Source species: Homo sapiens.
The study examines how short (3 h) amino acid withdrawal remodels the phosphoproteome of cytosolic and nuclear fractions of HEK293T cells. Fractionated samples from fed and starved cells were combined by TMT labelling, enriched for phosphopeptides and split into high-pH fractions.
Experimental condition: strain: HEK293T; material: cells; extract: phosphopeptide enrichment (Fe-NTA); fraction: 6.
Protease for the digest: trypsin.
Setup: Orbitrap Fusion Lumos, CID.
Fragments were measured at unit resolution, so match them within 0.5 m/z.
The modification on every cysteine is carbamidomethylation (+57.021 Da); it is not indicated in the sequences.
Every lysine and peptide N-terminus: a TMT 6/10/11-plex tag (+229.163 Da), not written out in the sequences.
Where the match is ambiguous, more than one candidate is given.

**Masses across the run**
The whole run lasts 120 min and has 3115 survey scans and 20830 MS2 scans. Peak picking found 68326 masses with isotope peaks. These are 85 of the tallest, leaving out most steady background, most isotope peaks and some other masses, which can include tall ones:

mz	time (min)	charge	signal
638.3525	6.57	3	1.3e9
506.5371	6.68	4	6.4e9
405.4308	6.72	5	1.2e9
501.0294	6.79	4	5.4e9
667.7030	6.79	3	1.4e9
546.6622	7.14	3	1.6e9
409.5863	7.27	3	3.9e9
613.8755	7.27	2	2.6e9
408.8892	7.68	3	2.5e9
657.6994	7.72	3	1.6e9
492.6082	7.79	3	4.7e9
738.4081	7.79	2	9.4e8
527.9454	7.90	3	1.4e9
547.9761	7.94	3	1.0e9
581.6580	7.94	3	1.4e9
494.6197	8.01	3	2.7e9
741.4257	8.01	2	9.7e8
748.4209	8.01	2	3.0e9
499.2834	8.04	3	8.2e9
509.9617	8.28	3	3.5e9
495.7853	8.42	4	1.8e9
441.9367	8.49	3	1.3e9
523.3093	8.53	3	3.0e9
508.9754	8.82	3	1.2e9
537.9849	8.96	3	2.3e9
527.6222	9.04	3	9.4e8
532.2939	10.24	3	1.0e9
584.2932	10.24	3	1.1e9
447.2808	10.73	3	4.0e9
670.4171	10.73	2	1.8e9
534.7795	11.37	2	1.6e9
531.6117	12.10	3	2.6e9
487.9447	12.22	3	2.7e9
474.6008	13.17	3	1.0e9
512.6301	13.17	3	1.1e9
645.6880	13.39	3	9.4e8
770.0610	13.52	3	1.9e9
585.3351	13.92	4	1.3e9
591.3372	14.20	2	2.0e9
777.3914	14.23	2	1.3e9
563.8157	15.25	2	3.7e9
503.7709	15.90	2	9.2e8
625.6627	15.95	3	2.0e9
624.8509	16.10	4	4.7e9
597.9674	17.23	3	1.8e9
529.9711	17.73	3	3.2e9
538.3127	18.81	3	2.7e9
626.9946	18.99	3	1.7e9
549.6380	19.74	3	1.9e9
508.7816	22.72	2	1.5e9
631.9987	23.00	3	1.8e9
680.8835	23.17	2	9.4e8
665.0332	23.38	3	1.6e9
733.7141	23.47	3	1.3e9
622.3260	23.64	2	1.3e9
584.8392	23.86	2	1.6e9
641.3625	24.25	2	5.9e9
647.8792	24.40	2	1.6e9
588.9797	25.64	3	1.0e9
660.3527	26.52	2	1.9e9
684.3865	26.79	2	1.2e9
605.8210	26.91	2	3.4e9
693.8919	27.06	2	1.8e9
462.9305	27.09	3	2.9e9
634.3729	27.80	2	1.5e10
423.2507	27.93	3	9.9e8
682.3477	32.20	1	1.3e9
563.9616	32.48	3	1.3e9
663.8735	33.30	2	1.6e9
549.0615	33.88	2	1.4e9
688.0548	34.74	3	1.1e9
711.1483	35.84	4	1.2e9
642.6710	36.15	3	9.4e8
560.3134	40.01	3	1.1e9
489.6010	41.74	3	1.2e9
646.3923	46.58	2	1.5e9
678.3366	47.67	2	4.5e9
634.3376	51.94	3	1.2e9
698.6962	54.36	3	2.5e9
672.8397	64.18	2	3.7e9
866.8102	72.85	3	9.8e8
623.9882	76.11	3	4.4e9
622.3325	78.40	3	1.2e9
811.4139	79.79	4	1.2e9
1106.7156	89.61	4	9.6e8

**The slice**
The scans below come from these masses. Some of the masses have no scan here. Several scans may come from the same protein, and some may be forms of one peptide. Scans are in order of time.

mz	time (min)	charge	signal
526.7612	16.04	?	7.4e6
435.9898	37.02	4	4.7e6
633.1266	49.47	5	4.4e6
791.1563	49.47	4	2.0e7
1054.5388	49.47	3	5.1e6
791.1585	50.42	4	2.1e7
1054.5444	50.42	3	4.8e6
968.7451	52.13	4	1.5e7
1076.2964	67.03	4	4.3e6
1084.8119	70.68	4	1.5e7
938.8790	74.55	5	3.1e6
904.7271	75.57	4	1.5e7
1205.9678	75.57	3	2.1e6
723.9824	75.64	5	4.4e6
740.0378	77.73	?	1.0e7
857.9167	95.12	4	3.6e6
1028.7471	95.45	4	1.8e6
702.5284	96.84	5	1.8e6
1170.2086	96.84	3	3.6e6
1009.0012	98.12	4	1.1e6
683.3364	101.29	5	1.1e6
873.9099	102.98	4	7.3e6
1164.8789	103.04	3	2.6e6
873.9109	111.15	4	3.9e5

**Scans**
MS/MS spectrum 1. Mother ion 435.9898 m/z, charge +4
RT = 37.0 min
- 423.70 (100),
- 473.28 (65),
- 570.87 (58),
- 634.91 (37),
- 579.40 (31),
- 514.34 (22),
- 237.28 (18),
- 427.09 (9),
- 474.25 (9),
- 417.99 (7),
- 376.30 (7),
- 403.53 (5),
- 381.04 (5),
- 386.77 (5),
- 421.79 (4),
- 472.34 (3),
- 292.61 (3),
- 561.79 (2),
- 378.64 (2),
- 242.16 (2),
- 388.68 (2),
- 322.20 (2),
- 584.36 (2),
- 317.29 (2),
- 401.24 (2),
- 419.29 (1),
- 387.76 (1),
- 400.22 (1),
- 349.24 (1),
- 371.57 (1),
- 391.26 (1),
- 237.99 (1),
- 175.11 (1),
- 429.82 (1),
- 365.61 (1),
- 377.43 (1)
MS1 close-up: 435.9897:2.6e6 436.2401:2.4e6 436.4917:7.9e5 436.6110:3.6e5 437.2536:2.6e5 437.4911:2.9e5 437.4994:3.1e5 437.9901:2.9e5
First choice: SRFT(+79.97)PELQPK
Estimated probability: 70%
Lower-ranked matches: S(+79.97)RFTPELQPK (30%)
The doubt is over which residue is modified.
Peak labels, assuming the first: y(1) = 376.30; b(6)^2 = 514.34; b(7)^2 = 570.87; b(2)^2 or y(2)^2 = 237.28; y(2) or b(2) = 473.28; y(8)^2 or b(8)^2 = 634.91; y(1) 13C = 377.43

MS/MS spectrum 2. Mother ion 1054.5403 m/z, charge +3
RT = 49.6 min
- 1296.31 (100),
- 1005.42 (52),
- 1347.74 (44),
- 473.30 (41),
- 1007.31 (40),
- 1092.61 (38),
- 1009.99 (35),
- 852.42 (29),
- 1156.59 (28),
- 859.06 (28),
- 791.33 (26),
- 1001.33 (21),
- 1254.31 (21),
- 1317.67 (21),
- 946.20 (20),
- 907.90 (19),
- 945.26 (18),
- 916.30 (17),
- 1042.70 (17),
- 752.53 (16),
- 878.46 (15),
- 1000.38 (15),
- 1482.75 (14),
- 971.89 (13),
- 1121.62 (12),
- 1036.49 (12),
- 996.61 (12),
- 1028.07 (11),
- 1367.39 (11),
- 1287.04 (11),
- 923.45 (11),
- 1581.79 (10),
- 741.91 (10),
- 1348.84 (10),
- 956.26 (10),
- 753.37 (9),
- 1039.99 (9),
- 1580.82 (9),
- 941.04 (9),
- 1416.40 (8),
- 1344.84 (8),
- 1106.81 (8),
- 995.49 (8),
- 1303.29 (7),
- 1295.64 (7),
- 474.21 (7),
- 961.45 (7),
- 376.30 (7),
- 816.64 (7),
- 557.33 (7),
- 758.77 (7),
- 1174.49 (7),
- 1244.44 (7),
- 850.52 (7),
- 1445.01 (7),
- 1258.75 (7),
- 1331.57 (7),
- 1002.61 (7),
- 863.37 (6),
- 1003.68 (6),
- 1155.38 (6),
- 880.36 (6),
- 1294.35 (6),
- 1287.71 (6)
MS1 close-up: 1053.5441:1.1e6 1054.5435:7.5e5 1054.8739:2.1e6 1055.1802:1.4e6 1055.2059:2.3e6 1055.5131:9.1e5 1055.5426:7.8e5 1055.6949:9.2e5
First choice: TPEPVVPTAPEPHPTTSTDQPVT(+79.97)PK
Estimated probability: 99%
Peak labels: y(1) = 376.30; y(2) = 473.30; y(5) = 850.52; y(12) = 1580.82; y(14)^2 = 907.90; y(19)^2 = 1155.38; y(22)^2 = 1303.29; y(24)^2 = 1416.40; b(3) = 557.33; b(6) = 852.42; b(9) = 1121.62; b(11) = 1347.74; b(12) = 1445.01; b(13) = 1581.79; b(16)^2 = 941.04; b(19)^2 = 1092.61; b(20)^2 = 1156.59; y(5)-H3PO4 = 752.53; y(6)-H3PO4 = 880.36; y(6)-NH3 = 961.45; y(7)-H3PO4 = 995.49; y(12)-H3PO4 = 1482.75; y(12)-H3PO4^2 = 741.91; y(15)-H3PO4^2 = 923.45; y(17)-H3PO4^2 = 1007.31; y(22)-H2O^2 = 1294.35; b(23)-H3PO4^2 = 1296.31; b(24)-H3PO4^2 = 1344.84; b(13)^2 or y(12)^2 = 791.33; y(19)-H3PO4^2 or y(18)^2 = 1106.81; y(24)-H3PO4^2 or y(23)^2 = 1367.39; y(2) 13C = 474.21; b(11) 13C = 1348.84

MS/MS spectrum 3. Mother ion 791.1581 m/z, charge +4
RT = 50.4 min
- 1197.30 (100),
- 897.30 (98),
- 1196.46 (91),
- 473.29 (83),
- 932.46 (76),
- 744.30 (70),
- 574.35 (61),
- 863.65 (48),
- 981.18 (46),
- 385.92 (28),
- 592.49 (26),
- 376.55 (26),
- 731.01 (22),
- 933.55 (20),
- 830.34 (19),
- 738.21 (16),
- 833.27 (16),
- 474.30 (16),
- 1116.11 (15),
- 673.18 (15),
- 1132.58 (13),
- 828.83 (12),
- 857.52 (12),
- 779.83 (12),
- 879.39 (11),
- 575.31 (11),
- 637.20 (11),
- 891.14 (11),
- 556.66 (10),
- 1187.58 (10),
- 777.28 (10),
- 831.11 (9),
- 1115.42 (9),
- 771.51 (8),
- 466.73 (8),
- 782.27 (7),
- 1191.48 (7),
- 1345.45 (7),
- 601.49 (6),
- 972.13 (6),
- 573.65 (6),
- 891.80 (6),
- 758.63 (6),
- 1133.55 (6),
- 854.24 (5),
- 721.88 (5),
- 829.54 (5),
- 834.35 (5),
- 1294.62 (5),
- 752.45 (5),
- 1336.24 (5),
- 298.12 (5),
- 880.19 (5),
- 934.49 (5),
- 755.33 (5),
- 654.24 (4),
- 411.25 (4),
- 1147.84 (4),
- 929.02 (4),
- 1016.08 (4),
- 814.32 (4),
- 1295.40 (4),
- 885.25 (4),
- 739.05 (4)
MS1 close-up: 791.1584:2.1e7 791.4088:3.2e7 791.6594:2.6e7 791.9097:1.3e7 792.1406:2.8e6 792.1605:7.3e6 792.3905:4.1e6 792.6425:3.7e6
First choice: T(+79.97)PEPVVPTAPEPHPTTSTDQPVTPK
Estimated probability: 99%
Peak labels: y(2) = 473.29; y(3) = 574.35; y(4) = 673.18; y(5)^2 = 385.92; y(19)^2 = 1115.42; y(19)^3 = 744.30; y(20)^3 = 777.28; b(1) = 411.25; b(3) = 637.20; b(5) = 833.27; b(19)^2 = 1132.58; b(22)^2 = 1294.62; y(5)-H2O = 752.45; b(13)-H3PO4^2 = 782.27; b(20)-H3PO4^2 = 1147.84; b(20)-H2O^2 = 1187.58; b(23)-H2O^2 = 1336.24; b(6)^2 or b(7)-H3PO4^2 = 466.73; b(6) or y(15)^2 = 932.46; y(16)^2 or b(16)^2 = 981.18; b(20)^2 or b(21)-H3PO4^2 = 1196.46; y(2) 13C = 474.30; y(3) 13C = 575.31

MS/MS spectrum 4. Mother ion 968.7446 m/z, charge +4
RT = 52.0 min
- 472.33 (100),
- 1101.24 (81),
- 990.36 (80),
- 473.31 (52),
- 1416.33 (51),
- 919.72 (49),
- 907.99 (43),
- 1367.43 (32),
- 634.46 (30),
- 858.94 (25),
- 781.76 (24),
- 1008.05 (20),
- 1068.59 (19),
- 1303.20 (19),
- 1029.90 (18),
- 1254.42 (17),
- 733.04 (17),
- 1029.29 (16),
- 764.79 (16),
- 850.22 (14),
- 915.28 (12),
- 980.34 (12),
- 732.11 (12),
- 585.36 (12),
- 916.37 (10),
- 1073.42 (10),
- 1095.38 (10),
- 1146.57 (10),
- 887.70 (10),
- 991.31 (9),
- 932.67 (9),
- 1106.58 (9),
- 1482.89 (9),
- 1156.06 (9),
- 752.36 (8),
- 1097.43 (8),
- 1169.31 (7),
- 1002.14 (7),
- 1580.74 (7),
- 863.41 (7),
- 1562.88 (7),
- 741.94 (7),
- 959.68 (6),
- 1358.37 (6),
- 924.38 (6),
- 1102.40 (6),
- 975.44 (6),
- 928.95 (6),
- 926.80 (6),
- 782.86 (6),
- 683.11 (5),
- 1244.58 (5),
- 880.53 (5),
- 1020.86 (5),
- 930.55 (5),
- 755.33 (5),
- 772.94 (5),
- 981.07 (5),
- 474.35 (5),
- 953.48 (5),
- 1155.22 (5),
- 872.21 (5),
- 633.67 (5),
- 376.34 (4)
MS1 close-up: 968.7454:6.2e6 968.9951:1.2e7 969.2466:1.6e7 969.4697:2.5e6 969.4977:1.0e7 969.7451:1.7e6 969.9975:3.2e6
Relative to scan 2, this peptide measures about 710.35 Da heavier. The peaks in common include that scan's y(5), y(12), y(14)^2, y(22)^2 and y(24)^2. Moved by the same mass: scan 2's b(6) to 1562.88 (b(10) here).
First choice: SSVKT(+79.97)PEPVVPTAPEPHPTTSTDQPVT(+79.97)PK
Estimated probability: 55%
Lower-ranked matches: S(+79.97)SVKTPEPVVPTAPEPHPTTSTDQPVT(+79.97)PK (25%); SS(+79.97)VKTPEPVVPTAPEPHPTTSTDQPVT(+79.97)PK (15%)
The doubt is over which residue is modified.
Peak labels, assuming the first: y(5) = 850.22; y(12) = 1580.74; y(14)^2 = 907.99; y(22)^2 = 1303.20; y(24)^2 = 1416.33; b(10) = 1562.88; b(15)^2 = 1029.90; y(5)-H3PO4 = 752.36; y(6)-H3PO4 = 880.53; y(12)-H3PO4 = 1482.89; y(12)-H3PO4^2 = 741.94; y(19)-H3PO4^2 = 1106.58; b(5)-H3PO4^2 = 472.33; b(7)-H3PO4^2 = 585.36; b(16)-H3PO4^2 = 1029.29; b(17)-H3PO4^2 = 1097.43; b(27)-H3PO4^3 = 1101.24; b(11)-H3PO4^2 or b(10)^2 = 781.76; y(19)^2 or y(20)-H3PO4^2 = 1156.06; y(22)-H3PO4^2 or y(21)^2 = 1254.42; y(24)-H3PO4^2 or y(23)^2 = 1367.43

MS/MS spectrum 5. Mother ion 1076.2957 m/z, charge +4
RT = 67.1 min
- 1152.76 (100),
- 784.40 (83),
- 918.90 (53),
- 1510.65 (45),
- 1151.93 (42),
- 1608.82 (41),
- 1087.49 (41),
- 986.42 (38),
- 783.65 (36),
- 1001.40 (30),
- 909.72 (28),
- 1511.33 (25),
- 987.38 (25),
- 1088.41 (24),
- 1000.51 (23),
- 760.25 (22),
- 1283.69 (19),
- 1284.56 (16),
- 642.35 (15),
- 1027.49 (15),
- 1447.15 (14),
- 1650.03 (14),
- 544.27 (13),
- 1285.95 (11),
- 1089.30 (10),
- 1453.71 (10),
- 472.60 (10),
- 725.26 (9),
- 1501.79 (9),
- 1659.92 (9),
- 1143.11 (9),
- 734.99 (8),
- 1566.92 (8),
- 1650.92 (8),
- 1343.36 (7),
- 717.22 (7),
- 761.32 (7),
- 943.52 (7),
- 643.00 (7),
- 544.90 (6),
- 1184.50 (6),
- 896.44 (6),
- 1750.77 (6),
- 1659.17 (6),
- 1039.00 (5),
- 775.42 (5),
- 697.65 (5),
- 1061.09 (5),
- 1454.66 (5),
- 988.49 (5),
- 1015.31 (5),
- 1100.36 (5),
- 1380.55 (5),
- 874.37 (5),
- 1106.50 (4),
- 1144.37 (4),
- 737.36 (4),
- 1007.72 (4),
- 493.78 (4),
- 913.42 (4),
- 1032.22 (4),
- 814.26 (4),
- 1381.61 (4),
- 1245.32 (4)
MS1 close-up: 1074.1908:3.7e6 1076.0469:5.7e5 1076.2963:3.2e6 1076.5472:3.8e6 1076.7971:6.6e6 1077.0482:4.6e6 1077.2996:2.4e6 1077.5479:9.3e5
First choice: SSVKT(+79.97)PETVVPTAPELQPSTSTDQPVTPEPTSQATR
Estimated probability: 45%
Lower-ranked matches: SS(+79.97)VKTPETVVPTAPELQPSTSTDQPVTPEPTSQATR (20%); S(+79.97)SVKTPETVVPTAPELQPSTSTDQPVTPEPTSQATR (15%); SSVKTPET(+79.97)VVPTAPELQPSTSTDQPVTPEPTSQATR (10%)
The doubt is over which residue is modified.
Peak labels, assuming the first: y(7) = 760.25; y(9) = 986.42; y(9)^2 = 493.78; y(10) = 1087.49; y(12) = 1283.69; y(12)^2 = 642.35; y(15)^2 = 814.26; y(19)^2 = 1000.51; b(10) = 1566.92; b(10)^2 = 784.40; b(13)^2 = 918.90; b(24)^2 = 1510.65; b(26)^2 = 1608.82; b(5)-H3PO4^2 = 472.60; b(11)-H3PO4^2 = 783.65; b(16)-H3PO4^2 = 1039.00; b(27)-H2O^2 = 1650.03; y(5)-H2O or y(10)^2 = 544.27; b(18)-H3PO4^2 or b(17)^2 = 1151.93; y(7) 13C = 761.32; y(9) 13C = 987.38; y(10) 13C = 1088.41; y(12) 13C = 1284.56

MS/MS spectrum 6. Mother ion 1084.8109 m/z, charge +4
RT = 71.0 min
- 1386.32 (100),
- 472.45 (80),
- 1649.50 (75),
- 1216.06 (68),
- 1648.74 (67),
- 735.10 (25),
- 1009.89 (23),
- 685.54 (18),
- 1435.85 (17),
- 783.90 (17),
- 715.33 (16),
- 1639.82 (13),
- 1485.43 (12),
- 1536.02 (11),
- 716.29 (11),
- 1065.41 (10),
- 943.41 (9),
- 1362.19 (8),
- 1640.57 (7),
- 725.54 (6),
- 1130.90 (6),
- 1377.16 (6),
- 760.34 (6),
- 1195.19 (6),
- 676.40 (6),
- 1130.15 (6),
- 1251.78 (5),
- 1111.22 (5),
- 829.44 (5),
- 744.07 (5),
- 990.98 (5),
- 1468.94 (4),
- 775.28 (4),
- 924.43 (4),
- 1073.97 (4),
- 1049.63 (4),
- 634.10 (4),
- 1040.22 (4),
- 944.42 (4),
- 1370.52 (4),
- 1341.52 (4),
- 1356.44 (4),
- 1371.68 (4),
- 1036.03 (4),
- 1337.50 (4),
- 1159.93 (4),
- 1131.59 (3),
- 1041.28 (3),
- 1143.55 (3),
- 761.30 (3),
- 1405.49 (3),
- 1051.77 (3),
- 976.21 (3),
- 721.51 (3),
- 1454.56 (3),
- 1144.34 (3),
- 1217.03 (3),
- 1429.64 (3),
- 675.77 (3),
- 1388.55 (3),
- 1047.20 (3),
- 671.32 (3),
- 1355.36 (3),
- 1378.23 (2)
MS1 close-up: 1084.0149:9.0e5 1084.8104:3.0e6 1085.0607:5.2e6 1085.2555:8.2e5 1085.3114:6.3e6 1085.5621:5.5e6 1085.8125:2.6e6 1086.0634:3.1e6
First choice: SSVKT(+79.97)PETVVPTALELQPSTSTDRPVTSEPTSQATR
Estimated probability: 45%
Lower-ranked matches: S(+79.97)SVKTPETVVPTALELQPSTSTDRPVTSEPTSQATR (25%); SS(+79.97)VKTPETVVPTALELQPSTSTDRPVTSEPTSQATR (15%)
The doubt is over which residue is modified.
Peak labels, assuming the first: y(7) = 760.34; y(13) = 1429.64; y(13)^2 = 715.33; y(19)^2 = 1009.89; y(21)^2 = 1130.15; y(31)^2 = 1648.74; b(5)-H3PO4 = 943.41; b(5)-H3PO4^2 = 472.45; b(9)-H3PO4^2 = 685.54; b(10)-H3PO4 = 1468.94; b(10)-H3PO4^2 = 735.10; b(16)-H3PO4^2 = 1047.20; b(17)-H3PO4^2 = 1111.22; b(23)-H3PO4^2 = 1405.49; b(10)^2 or b(11)-H3PO4^2 = 783.90; y(31)-NH3^2 or y(31)-H2O^2 = 1639.82; y(7) 13C = 761.30; b(5)-H3PO4 13C = 944.42

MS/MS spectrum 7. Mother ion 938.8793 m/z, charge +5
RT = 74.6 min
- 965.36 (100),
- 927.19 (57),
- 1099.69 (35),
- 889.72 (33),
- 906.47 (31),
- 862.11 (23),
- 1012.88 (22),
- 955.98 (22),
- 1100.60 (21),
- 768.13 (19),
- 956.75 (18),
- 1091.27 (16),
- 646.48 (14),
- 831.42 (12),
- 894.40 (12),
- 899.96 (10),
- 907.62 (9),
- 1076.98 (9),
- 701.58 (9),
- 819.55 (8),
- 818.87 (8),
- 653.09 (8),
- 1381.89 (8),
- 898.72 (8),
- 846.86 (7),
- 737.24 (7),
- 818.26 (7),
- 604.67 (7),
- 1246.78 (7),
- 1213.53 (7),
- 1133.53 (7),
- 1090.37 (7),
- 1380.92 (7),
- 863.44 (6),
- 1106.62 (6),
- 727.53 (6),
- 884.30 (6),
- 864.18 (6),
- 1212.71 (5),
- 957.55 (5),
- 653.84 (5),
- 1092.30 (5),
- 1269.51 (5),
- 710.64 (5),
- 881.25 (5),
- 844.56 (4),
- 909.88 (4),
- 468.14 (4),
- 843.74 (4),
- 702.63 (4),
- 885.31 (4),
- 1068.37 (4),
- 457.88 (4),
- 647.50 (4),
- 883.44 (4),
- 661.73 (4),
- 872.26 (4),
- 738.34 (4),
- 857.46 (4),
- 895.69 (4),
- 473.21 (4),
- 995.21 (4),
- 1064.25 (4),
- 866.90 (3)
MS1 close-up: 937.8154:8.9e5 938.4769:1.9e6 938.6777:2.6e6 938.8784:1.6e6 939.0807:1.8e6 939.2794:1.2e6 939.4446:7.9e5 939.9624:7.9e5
First choice: TNM(+15.99)SSVKT(+79.97)PETVVPTAPELQISTSTDQPVT(+79.97)PKPTSR selected as M+2
Estimated probability: 20%
Lower-ranked matches: TNM(+15.99)S(+79.97)SVKTPETVVPTAPELQISTSTDQPVT(+79.97)PKPTSR selected as M+2 (15%); TNM(+15.99)SS(+79.97)VKTPETVVPTAPELQISTSTDQPVT(+79.97)PKPTSR selected as M+2 (10%); T(+79.97)NM(+15.99)SSVKTPETVVPTAPELQISTSTDQPVT(+79.97)PKPTSR selected as M+2 (5%)
The doubt is over which residue is modified.
Peak labels, assuming the first: y(9)^2 = 646.48; y(11)^2 = 768.13; y(13)^2 = 862.11; y(17)^2 = 1076.98; y(20)^3 = 831.42; b(13)^2 = 965.36; b(16)^2 = 1099.69; b(18)^2 = 1212.71; y(14)-H3PO4^2 = 863.44; y(15)^2 or b(13)-H2O^2 = 955.98

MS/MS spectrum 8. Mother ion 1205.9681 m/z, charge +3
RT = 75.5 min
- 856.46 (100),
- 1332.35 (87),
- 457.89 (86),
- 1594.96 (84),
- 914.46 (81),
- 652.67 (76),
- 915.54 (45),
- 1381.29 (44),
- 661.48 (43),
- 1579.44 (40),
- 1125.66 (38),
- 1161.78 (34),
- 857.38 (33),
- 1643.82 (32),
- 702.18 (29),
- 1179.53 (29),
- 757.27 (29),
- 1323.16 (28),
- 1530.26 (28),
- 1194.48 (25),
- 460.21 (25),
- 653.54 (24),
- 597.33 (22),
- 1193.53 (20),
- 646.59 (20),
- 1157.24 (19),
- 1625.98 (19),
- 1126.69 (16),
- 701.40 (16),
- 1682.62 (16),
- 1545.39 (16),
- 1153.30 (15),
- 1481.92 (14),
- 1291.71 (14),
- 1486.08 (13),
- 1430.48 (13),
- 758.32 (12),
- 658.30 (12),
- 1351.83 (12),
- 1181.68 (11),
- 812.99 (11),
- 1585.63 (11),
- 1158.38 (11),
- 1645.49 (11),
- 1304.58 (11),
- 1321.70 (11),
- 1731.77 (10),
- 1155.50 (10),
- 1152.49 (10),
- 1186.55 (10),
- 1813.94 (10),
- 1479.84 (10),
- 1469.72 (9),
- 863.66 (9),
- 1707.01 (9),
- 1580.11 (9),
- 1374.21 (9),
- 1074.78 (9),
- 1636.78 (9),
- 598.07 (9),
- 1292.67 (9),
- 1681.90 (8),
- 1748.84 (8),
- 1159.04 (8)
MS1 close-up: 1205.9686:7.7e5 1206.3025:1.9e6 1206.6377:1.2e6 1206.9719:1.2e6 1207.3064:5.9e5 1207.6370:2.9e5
First choice: TPETVVPTAPELQISTSTDQPVT(+79.97)PKPTSR
Estimated probability: 90%
Peak labels: y(4) = 460.21; y(6) = 914.46; y(6)^2 = 457.89; y(8) = 1194.48; y(9) = 1291.71; y(9)^2 = 646.59; y(22)^2 = 1332.35; y(24)^2 = 1430.48; y(25)^2 = 1479.84; y(27)^2 = 1594.96; y(28)^2 = 1643.82; b(4) = 658.30; b(5) = 757.27; b(6) = 856.46; b(9) = 1125.66; y(9)-H3PO4 = 1193.53; y(10)-H3PO4 = 1321.70; y(10)-H3PO4^2 = 661.48; y(13)-H3PO4^2 = 812.99; y(14)-H3PO4^2 = 863.66; y(22)-H2O^2 = 1323.16; b(23)^2 or b(11) = 1351.83; y(26)^2 or b(25)-H3PO4^2 = 1530.26; b(5) 13C = 758.32; b(6) 13C = 857.38; y(6) 13C = 915.54; b(9) 13C = 1126.69; y(9) 13C = 1292.67

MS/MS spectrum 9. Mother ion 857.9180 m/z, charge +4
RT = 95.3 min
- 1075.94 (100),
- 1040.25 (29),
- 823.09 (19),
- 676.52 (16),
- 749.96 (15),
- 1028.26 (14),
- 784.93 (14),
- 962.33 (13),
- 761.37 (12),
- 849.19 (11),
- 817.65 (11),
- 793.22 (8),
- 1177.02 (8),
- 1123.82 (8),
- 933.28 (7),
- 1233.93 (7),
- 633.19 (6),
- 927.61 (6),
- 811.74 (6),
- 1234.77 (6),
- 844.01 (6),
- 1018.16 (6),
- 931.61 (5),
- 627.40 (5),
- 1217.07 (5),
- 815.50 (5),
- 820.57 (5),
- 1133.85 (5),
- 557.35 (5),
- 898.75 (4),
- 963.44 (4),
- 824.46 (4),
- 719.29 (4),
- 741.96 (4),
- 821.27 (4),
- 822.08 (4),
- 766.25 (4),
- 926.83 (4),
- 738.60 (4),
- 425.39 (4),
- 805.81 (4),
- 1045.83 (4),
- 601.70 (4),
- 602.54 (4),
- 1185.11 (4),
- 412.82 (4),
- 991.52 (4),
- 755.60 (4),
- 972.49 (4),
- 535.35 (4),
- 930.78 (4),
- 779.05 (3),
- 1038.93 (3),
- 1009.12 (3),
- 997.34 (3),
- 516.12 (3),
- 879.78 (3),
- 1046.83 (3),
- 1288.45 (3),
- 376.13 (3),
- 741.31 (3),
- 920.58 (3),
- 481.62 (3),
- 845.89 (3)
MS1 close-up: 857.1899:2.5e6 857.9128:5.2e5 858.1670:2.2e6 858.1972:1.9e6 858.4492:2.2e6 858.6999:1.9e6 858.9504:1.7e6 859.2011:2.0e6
First choice: SQASM(+15.99)VINS(+79.97)DTDDEEEVSAALTLAHLK
Estimated probability: 50%
Lower-ranked matches: SQASM(+15.99)VINSDT(+79.97)DDEEEVSAALTLAHLK (40%)
The doubt is over which residue is modified.
Peak labels, assuming the first: y(1) = 376.13; y(13)^2 = 805.81; y(19)^2 = 1177.02; y(19)^3 = 784.93; y(20)^2 = 1233.93; y(20)^3 = 823.09; b(3) = 516.12; b(5) = 749.96; b(6) = 849.19; b(7) = 962.33; y(5)-NH3 = 793.22; y(20)-H3PO4^2 = 1185.11; b(7) 13C = 963.44

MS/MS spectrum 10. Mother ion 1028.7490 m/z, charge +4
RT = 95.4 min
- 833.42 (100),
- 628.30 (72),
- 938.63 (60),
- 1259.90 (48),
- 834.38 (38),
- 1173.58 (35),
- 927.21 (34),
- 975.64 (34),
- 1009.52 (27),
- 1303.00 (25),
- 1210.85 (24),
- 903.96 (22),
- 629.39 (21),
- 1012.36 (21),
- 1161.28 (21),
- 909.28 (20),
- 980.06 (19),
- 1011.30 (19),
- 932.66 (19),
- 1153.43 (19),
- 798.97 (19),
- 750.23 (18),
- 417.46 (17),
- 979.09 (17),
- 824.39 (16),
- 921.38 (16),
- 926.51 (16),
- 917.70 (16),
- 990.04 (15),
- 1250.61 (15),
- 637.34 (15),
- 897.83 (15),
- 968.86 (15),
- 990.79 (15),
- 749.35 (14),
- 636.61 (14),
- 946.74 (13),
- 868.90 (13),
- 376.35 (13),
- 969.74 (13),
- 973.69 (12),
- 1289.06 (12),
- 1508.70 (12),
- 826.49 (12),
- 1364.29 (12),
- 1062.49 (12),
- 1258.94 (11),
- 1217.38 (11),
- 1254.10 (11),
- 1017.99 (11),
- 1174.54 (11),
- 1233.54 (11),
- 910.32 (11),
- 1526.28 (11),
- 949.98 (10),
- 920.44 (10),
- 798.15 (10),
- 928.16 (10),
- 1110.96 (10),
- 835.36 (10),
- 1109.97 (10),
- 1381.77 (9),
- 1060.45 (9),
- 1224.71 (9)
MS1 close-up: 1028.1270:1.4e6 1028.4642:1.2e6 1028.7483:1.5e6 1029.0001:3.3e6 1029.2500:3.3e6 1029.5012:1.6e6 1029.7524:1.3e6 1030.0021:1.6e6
First choice: AMPVPTTPEFQS(+79.97)PVTTDQPIS(+79.97)PEPITQPSCIK
Estimated probability: 40%
Lower-ranked matches: AMPVPTT(+79.97)PEFQSPVTTDQPIS(+79.97)PEPITQPSCIK (35%)
The doubt is over which residue is modified.
Peak labels, assuming the first: y(1) = 376.35; y(5) = 833.42; y(7) = 1062.49; y(14)^2 = 938.63; y(16)^2 = 1060.45; y(18)^2 = 1161.28; y(19)^2 = 1210.85; b(4) = 628.30; b(6) = 826.49; b(7) = 927.21; b(9) = 1153.43; y(20)^2 or b(21)-H3PO4^2 = 1258.94; b(4) 13C = 629.39; y(5) 13C = 834.38; b(7) 13C = 928.16

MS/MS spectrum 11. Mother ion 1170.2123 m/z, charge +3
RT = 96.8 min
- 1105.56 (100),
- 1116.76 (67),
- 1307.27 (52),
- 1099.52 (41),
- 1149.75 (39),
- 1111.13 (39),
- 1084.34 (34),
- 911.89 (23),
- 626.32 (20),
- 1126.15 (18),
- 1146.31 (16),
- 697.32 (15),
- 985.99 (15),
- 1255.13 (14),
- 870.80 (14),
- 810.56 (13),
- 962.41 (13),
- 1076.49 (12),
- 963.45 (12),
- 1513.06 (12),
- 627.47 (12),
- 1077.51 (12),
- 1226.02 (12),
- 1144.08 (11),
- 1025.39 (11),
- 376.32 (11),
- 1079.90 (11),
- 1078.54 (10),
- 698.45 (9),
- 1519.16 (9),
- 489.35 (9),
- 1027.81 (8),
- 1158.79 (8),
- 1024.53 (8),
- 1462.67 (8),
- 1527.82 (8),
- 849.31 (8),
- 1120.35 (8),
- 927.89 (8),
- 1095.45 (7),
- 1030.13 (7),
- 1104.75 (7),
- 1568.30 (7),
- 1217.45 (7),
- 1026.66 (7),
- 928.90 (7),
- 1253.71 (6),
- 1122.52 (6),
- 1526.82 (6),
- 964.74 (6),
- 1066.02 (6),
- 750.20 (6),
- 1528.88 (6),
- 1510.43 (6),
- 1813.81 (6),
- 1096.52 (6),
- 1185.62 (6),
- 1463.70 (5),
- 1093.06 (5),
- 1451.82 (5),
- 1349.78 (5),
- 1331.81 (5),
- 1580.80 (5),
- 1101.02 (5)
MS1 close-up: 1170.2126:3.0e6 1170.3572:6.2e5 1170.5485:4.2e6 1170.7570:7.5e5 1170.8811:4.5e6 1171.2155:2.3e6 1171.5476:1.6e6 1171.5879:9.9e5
First choice: SQASM(+15.99)VINS(+79.97)DT(+79.97)DDEEEVSAALTLAHLK
Estimated probability: 95%
Peak labels: y(1) = 376.32; y(2) = 489.35; y(3) = 626.32; y(4) = 697.32; y(5) = 810.56; y(7) = 1024.53; y(10) = 1253.71; y(14)^2 = 870.80; y(15)^2 = 927.89; y(16)^2 = 985.99; y(19)^2 = 1217.45; b(5) = 750.20; b(6) = 849.31; b(7) = 962.41; b(8) = 1076.49; b(25)^2 = 1510.43; y(18)-H3PO4^2 = 1084.34; b(17)-H3PO4^2 = 1079.90; b(19)-H3PO4^2 = 1158.79

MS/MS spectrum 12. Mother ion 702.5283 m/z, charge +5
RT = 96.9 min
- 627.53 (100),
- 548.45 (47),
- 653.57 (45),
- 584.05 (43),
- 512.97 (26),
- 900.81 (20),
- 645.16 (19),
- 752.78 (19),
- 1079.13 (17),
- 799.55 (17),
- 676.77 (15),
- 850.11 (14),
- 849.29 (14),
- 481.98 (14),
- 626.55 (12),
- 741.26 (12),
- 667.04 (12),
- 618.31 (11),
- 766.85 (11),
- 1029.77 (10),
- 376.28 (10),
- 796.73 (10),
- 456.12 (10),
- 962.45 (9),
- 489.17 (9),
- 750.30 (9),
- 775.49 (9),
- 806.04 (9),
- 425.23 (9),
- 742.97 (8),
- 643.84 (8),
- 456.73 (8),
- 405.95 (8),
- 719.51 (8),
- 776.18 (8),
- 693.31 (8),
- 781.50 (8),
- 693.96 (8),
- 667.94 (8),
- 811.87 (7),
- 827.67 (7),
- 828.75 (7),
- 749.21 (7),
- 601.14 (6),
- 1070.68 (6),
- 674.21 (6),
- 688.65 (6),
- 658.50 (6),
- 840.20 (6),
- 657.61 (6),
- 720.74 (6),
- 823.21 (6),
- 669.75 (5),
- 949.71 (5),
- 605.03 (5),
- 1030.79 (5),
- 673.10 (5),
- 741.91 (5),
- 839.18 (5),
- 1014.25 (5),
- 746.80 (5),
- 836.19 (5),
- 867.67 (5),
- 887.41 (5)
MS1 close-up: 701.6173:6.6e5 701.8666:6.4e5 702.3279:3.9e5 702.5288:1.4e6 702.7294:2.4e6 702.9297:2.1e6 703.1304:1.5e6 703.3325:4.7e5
Same neutral mass as scan 11, in a different charge state and at about the same time. Shared peaks include that scan's b(5), b(6), b(7), y(1), y(2) and y(3).
First choice: SQASM(+15.99)VINS(+79.97)DT(+79.97)DDEEEVSAALTLAHLK
Estimated probability: 95%
Peak labels: y(1) = 376.28; y(2) = 489.17; y(3) = 626.55; y(5)^2 = 405.95; y(7)^2 = 512.97; y(8)^2 = 548.45; y(9)^2 = 584.05; y(10)^2 = 627.53; y(13)^2 = 806.04; b(5) = 750.30; b(6) = 849.29; b(7) = 962.45; b(16)^2 = 1079.13; b(14)-H3PO4^2 = 900.81; b(16)-H3PO4^2 = 1029.77

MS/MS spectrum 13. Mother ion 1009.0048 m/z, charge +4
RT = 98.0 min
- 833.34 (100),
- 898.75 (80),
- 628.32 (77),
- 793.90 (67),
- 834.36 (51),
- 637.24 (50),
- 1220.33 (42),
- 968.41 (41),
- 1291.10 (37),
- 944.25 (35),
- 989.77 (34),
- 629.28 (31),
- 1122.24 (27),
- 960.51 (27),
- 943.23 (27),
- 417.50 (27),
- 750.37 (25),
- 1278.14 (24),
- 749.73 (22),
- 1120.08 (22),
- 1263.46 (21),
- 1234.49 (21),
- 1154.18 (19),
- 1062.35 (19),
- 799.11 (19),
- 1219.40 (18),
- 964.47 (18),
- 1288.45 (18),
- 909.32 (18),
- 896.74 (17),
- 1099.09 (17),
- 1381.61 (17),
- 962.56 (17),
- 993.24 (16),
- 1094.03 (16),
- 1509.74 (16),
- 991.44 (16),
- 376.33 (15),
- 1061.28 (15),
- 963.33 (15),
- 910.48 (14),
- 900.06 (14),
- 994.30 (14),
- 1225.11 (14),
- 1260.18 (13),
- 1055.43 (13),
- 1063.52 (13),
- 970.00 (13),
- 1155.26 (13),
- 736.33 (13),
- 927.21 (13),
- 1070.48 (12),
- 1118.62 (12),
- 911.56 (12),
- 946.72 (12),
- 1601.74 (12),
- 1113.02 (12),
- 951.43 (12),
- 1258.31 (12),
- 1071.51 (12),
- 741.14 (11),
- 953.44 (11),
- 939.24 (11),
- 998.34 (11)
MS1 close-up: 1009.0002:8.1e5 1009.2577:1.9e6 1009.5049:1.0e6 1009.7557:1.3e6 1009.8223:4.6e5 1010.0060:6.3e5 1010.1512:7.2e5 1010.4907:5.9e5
First choice: AMPVPTTPEFQS(+79.97)PVTTDQPISPEPITQPSCIK selected as M+1
Estimated probability: 50%
Lower-ranked matches: AMPVPT(+79.97)TPEFQSPVTTDQPISPEPITQ(+0.98)PSCIK (20%); AMPVPTT(+79.97)PEFQSPVTTDQPISPEPITQPSCIK selected as M+1 (5%)
Peak labels, assuming the first: y(1) = 376.33; y(4) = 736.33; y(5) = 833.34; y(7) = 1062.35; y(9)^2 = 637.24; y(14)^2 = 898.75; y(15)^2 = 962.56; y(20)^2 = 1219.40; b(4) = 628.32; b(7) = 927.21; b(17)^2 = 1055.43; b(7)-H2O = 909.32; b(19)-H3PO4^2 = 1118.62; y(17)^2 or b(18)-H3PO4^2 = 1070.48; b(4) 13C = 629.28; y(5) 13C = 834.36; y(7) 13C = 1063.52

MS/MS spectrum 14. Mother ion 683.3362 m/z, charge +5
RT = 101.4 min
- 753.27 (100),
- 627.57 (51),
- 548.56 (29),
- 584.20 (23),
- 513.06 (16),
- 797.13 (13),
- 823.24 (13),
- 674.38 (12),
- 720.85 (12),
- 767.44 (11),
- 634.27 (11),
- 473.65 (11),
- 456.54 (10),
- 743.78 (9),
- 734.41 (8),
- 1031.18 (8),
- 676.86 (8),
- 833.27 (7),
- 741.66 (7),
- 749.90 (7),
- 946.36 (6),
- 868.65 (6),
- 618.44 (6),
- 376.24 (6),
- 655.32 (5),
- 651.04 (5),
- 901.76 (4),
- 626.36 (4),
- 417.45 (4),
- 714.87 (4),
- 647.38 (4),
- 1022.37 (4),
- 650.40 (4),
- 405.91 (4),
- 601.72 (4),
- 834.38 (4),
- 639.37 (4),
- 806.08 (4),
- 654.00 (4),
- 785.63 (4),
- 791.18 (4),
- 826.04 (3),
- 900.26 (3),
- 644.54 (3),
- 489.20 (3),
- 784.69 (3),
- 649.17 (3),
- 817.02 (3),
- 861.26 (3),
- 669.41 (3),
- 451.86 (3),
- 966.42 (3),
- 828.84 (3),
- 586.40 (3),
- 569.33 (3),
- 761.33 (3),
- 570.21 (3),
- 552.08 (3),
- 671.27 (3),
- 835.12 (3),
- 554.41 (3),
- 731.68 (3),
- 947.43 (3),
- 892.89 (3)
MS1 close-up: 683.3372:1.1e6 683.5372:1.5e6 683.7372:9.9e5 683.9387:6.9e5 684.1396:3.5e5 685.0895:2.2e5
Compared with scan 12, the neutral mass is about 95.96 Da lighter. Recurring here: that scan's y(1), y(2), y(3), y(7)^2, y(8)^2, y(9)^2 and y(10)^2.
First choice: SQASMVINS(+79.97)DTDDEEEVSAALTLAHLK
Estimated probability: 65%
Lower-ranked matches: SQASMVINSDT(+79.97)DDEEEVSAALTLAHLK (30%)
The doubt is over which residue is modified.
Peak labels, assuming the first: y(1) = 376.24; y(2) = 489.20; y(3) = 626.36; y(6)^2 = 456.54; y(7)^2 = 513.06; y(8)^2 = 548.56; y(9)^2 = 584.20; y(10)^2 = 627.57; y(20)^3 = 823.24; b(5) = 734.41; b(6) = 833.27; b(7) = 946.36; b(7)^2 = 473.65; y(13)-H2O^2 = 797.13; b(6) 13C = 834.38; b(7) 13C = 947.43

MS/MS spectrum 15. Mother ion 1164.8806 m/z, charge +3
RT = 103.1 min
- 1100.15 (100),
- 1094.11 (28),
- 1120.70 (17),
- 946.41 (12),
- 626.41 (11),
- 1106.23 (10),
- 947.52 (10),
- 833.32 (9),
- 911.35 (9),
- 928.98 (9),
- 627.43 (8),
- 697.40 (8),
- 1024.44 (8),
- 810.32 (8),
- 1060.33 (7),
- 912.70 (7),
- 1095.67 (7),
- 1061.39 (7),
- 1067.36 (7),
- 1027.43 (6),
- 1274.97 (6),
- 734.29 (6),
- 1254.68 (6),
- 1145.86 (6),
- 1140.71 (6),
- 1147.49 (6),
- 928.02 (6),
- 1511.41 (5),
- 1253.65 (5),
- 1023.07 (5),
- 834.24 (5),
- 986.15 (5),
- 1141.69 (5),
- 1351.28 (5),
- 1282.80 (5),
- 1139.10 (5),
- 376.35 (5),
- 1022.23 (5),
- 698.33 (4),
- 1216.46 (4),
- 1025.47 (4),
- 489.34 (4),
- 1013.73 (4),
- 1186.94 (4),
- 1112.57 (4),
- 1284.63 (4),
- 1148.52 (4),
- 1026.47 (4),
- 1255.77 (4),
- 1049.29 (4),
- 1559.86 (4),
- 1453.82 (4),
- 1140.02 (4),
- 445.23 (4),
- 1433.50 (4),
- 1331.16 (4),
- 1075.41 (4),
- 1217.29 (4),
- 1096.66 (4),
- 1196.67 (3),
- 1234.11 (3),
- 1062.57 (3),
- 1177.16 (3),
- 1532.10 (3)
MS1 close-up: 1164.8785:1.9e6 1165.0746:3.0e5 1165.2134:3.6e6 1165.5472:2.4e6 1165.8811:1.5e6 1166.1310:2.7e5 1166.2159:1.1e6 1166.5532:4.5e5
Compared with scan 12, the neutral mass is about 15.99 Da lighter. Shared peaks include that scan's y(1), y(2) and y(3). Shifted by that mass: scan 12's b(5) to 734.29, b(6) to 833.32, b(7) to 946.41.
First choice: SQASMVINS(+79.97)DT(+79.97)DDEEEVSAALTLAHLK
Estimated probability: 80%
Lower-ranked matches: SQAS(+79.97)MVINS(+79.97)DTDDEEEVSAALTLAHLK (5%)
The doubt is over which residue is modified.
Peak labels, assuming the first: y(1) = 376.35; y(2) = 489.34; y(3) = 626.41; y(4) = 697.40; y(5) = 810.32; y(6) = 911.35; y(7) = 1024.44; y(8) = 1095.67; y(10) = 1253.65; y(15)^2 = 928.02; b(2) = 445.23; b(5) = 734.29; b(6) = 833.32; b(7) = 946.41; b(8) = 1060.33; b(17)^2 = 1120.70; b(25)-H3PO4^2 = 1453.82; y(4) 13C = 698.33; b(6) 13C = 834.24; y(7) 13C = 1025.47; y(8) 13C = 1096.66

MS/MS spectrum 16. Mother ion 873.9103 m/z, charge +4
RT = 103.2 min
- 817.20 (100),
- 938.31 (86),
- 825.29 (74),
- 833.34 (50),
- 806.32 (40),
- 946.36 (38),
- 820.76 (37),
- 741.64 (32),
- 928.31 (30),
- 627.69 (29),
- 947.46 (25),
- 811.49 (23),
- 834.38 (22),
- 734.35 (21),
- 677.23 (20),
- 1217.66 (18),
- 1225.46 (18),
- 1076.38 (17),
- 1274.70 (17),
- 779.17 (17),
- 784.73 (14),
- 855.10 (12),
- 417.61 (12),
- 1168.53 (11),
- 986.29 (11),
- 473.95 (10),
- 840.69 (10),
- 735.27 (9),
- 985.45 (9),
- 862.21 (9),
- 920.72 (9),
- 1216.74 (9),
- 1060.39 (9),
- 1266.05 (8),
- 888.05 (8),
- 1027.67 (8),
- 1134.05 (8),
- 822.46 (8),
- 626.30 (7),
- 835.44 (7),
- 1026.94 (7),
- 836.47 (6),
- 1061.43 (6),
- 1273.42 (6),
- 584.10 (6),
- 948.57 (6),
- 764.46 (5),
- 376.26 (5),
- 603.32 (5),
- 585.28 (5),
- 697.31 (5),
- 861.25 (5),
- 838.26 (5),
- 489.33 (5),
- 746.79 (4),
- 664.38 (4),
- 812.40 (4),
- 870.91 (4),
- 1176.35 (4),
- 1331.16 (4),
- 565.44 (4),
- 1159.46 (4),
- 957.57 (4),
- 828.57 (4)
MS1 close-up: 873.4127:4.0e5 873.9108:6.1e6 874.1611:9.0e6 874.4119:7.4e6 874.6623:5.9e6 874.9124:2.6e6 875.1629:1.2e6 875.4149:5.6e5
Relative to scan 12, the neutral mass is about 15.99 Da lighter. The peaks in common include that scan's y(1), y(2), y(3), y(9)^2 and y(13)^2. Shifted by that mass: scan 12's b(5) to 734.35, b(6) to 833.34, b(7) to 946.36.
First choice: SQASMVINS(+79.97)DT(+79.97)DDEEEVSAALTLAHLK
Estimated probability: 98%
Peak labels: y(1) = 376.26; y(2) = 489.33; y(3) = 626.30; y(4) = 697.31; y(9)^2 = 584.10; y(12)^2 = 741.64; y(13)^2 = 806.32; y(16)^2 = 985.45; y(17)^2 = 1076.38; y(22)^3 = 920.72; b(4) = 603.32; b(5) = 734.35; b(6) = 833.34; b(7) = 946.36; b(8) = 1060.39; y(20)-H3PO4^3 = 817.20; b(13)-H3PO4^2 = 828.57; b(15)-H3PO4^2 = 957.57; y(15)^2 or b(7)-H2O = 928.31; b(5) 13C = 735.27; b(6) 13C = 834.38; b(7) 13C = 947.46; b(8) 13C = 1061.43

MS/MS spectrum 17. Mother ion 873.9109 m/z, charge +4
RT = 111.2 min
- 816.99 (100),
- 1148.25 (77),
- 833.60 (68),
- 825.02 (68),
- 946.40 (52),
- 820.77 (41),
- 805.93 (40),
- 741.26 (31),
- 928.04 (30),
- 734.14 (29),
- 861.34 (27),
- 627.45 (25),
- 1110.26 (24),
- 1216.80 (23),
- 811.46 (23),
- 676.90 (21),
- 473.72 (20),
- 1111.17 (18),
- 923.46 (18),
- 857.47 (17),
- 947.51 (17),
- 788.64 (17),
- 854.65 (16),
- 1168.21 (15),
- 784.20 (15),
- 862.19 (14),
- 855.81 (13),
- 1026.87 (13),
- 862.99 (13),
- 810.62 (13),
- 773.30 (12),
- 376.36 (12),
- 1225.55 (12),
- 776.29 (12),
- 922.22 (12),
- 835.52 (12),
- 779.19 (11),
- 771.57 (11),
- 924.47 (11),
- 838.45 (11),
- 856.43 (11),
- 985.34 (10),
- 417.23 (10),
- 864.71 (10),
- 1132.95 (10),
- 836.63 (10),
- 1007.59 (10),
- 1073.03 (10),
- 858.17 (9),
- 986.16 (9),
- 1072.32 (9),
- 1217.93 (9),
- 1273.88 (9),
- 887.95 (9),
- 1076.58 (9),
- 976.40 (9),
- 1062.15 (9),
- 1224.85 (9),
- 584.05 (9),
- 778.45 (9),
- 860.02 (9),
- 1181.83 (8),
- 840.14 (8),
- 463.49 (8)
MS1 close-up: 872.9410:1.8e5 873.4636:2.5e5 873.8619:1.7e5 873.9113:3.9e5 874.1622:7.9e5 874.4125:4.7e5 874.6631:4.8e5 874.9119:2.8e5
The same precursor as scan 16, but 8 min later. Recurring here: that scan's b(5), b(6), b(7), y(1), y(12)^2, y(13)^2 and y(16)^2.
First choice: SQASMVINS(+79.97)DT(+79.97)DDEEEVSAALTLAHLK
Estimated probability: 98%
Peak labels: y(1) = 376.36; y(5) = 810.62; y(10)^2 = 627.45; y(12)^2 = 741.26; y(13)^2 = 805.93; y(15)^2 = 928.04; y(16)^2 = 985.34; y(19)^2 = 1216.80; y(20)^2 = 1273.88; b(5) = 734.14; b(6) = 833.60; b(7) = 946.40; y(7)-NH3 = 1007.59; a(2) or b(6)^2 = 417.23; b(7) 13C = 947.51

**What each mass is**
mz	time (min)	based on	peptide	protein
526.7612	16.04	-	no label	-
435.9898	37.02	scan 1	SRFT(+79.97)PELQPK (site uncertain)	MDC1
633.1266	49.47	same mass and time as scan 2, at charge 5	TPEPVVPTAPEPHPTTSTDQPVT(+79.97)PK	MDC1
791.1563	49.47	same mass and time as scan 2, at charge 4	TPEPVVPTAPEPHPTTSTDQPVT(+79.97)PK	MDC1
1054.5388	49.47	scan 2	TPEPVVPTAPEPHPTTSTDQPVT(+79.97)PK	MDC1
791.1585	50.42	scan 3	T(+79.97)PEPVVPTAPEPHPTTSTDQPVTPK	MDC1
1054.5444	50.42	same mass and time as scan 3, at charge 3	T(+79.97)PEPVVPTAPEPHPTTSTDQPVTPK	MDC1
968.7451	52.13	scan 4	SSVKT(+79.97)PEPVVPTAPEPHPTTSTDQPVT(+79.97)PK (site uncertain)	MDC1
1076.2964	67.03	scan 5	SSVKT(+79.97)PETVVPTAPELQPSTSTDQPVTPEPTSQATR (site uncertain)	MDC1
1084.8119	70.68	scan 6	SSVKT(+79.97)PETVVPTALELQPSTSTDRPVTSEPTSQATR (site uncertain)	MDC1
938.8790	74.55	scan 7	TNM(+15.99)SSVKT(+79.97)PETVVPTAPELQISTSTDQPVT(+79.97)PKPTSR selected as M+2 (only a guess)	MDC1, if the peptide is right
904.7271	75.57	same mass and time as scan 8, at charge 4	TPETVVPTAPELQISTSTDQPVT(+79.97)PKPTSR	MDC1
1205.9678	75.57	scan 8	TPETVVPTAPELQISTSTDQPVT(+79.97)PKPTSR	MDC1
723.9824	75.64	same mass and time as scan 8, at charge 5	TPETVVPTAPELQISTSTDQPVT(+79.97)PKPTSR	MDC1
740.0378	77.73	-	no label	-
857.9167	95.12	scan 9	SQASM(+15.99)VINS(+79.97)DTDDEEEVSAALTLAHLK (site uncertain)	MDC1
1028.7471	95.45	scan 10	AMPVPTTPEFQS(+79.97)PVTTDQPIS(+79.97)PEPITQPSCIK (only a guess)	MDC1, if the peptide is right
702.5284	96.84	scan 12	SQASM(+15.99)VINS(+79.97)DT(+79.97)DDEEEVSAALTLAHLK	MDC1
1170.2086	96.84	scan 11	SQASM(+15.99)VINS(+79.97)DT(+79.97)DDEEEVSAALTLAHLK	MDC1
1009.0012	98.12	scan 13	AMPVPTTPEFQS(+79.97)PVTTDQPISPEPITQPSCIK selected as M+1 (uncertain)	MDC1, if the peptide is right
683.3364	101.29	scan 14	SQASMVINS(+79.97)DTDDEEEVSAALTLAHLK (site uncertain)	MDC1
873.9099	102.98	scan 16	SQASMVINS(+79.97)DT(+79.97)DDEEEVSAALTLAHLK	MDC1
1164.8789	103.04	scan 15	SQASMVINS(+79.97)DT(+79.97)DDEEEVSAALTLAHLK (site uncertain)	MDC1
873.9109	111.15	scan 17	SQASMVINS(+79.97)DT(+79.97)DDEEEVSAALTLAHLK	MDC1

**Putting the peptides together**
- Scans 1, 2, 3, 4, 5, 6, 8, 9, 11, 12, 14, 15, 16 and 17: 7 peptides of Mediator of DNA damage checkpoint protein 1 (MDC1, Q14676). These scans cover residues 394-420, 1194-1229, 1321-1349, 1440-1475, 1604-1632 and 1797-1806 of its 2089 residues. Scans 7, 10 and 13 may belong here too.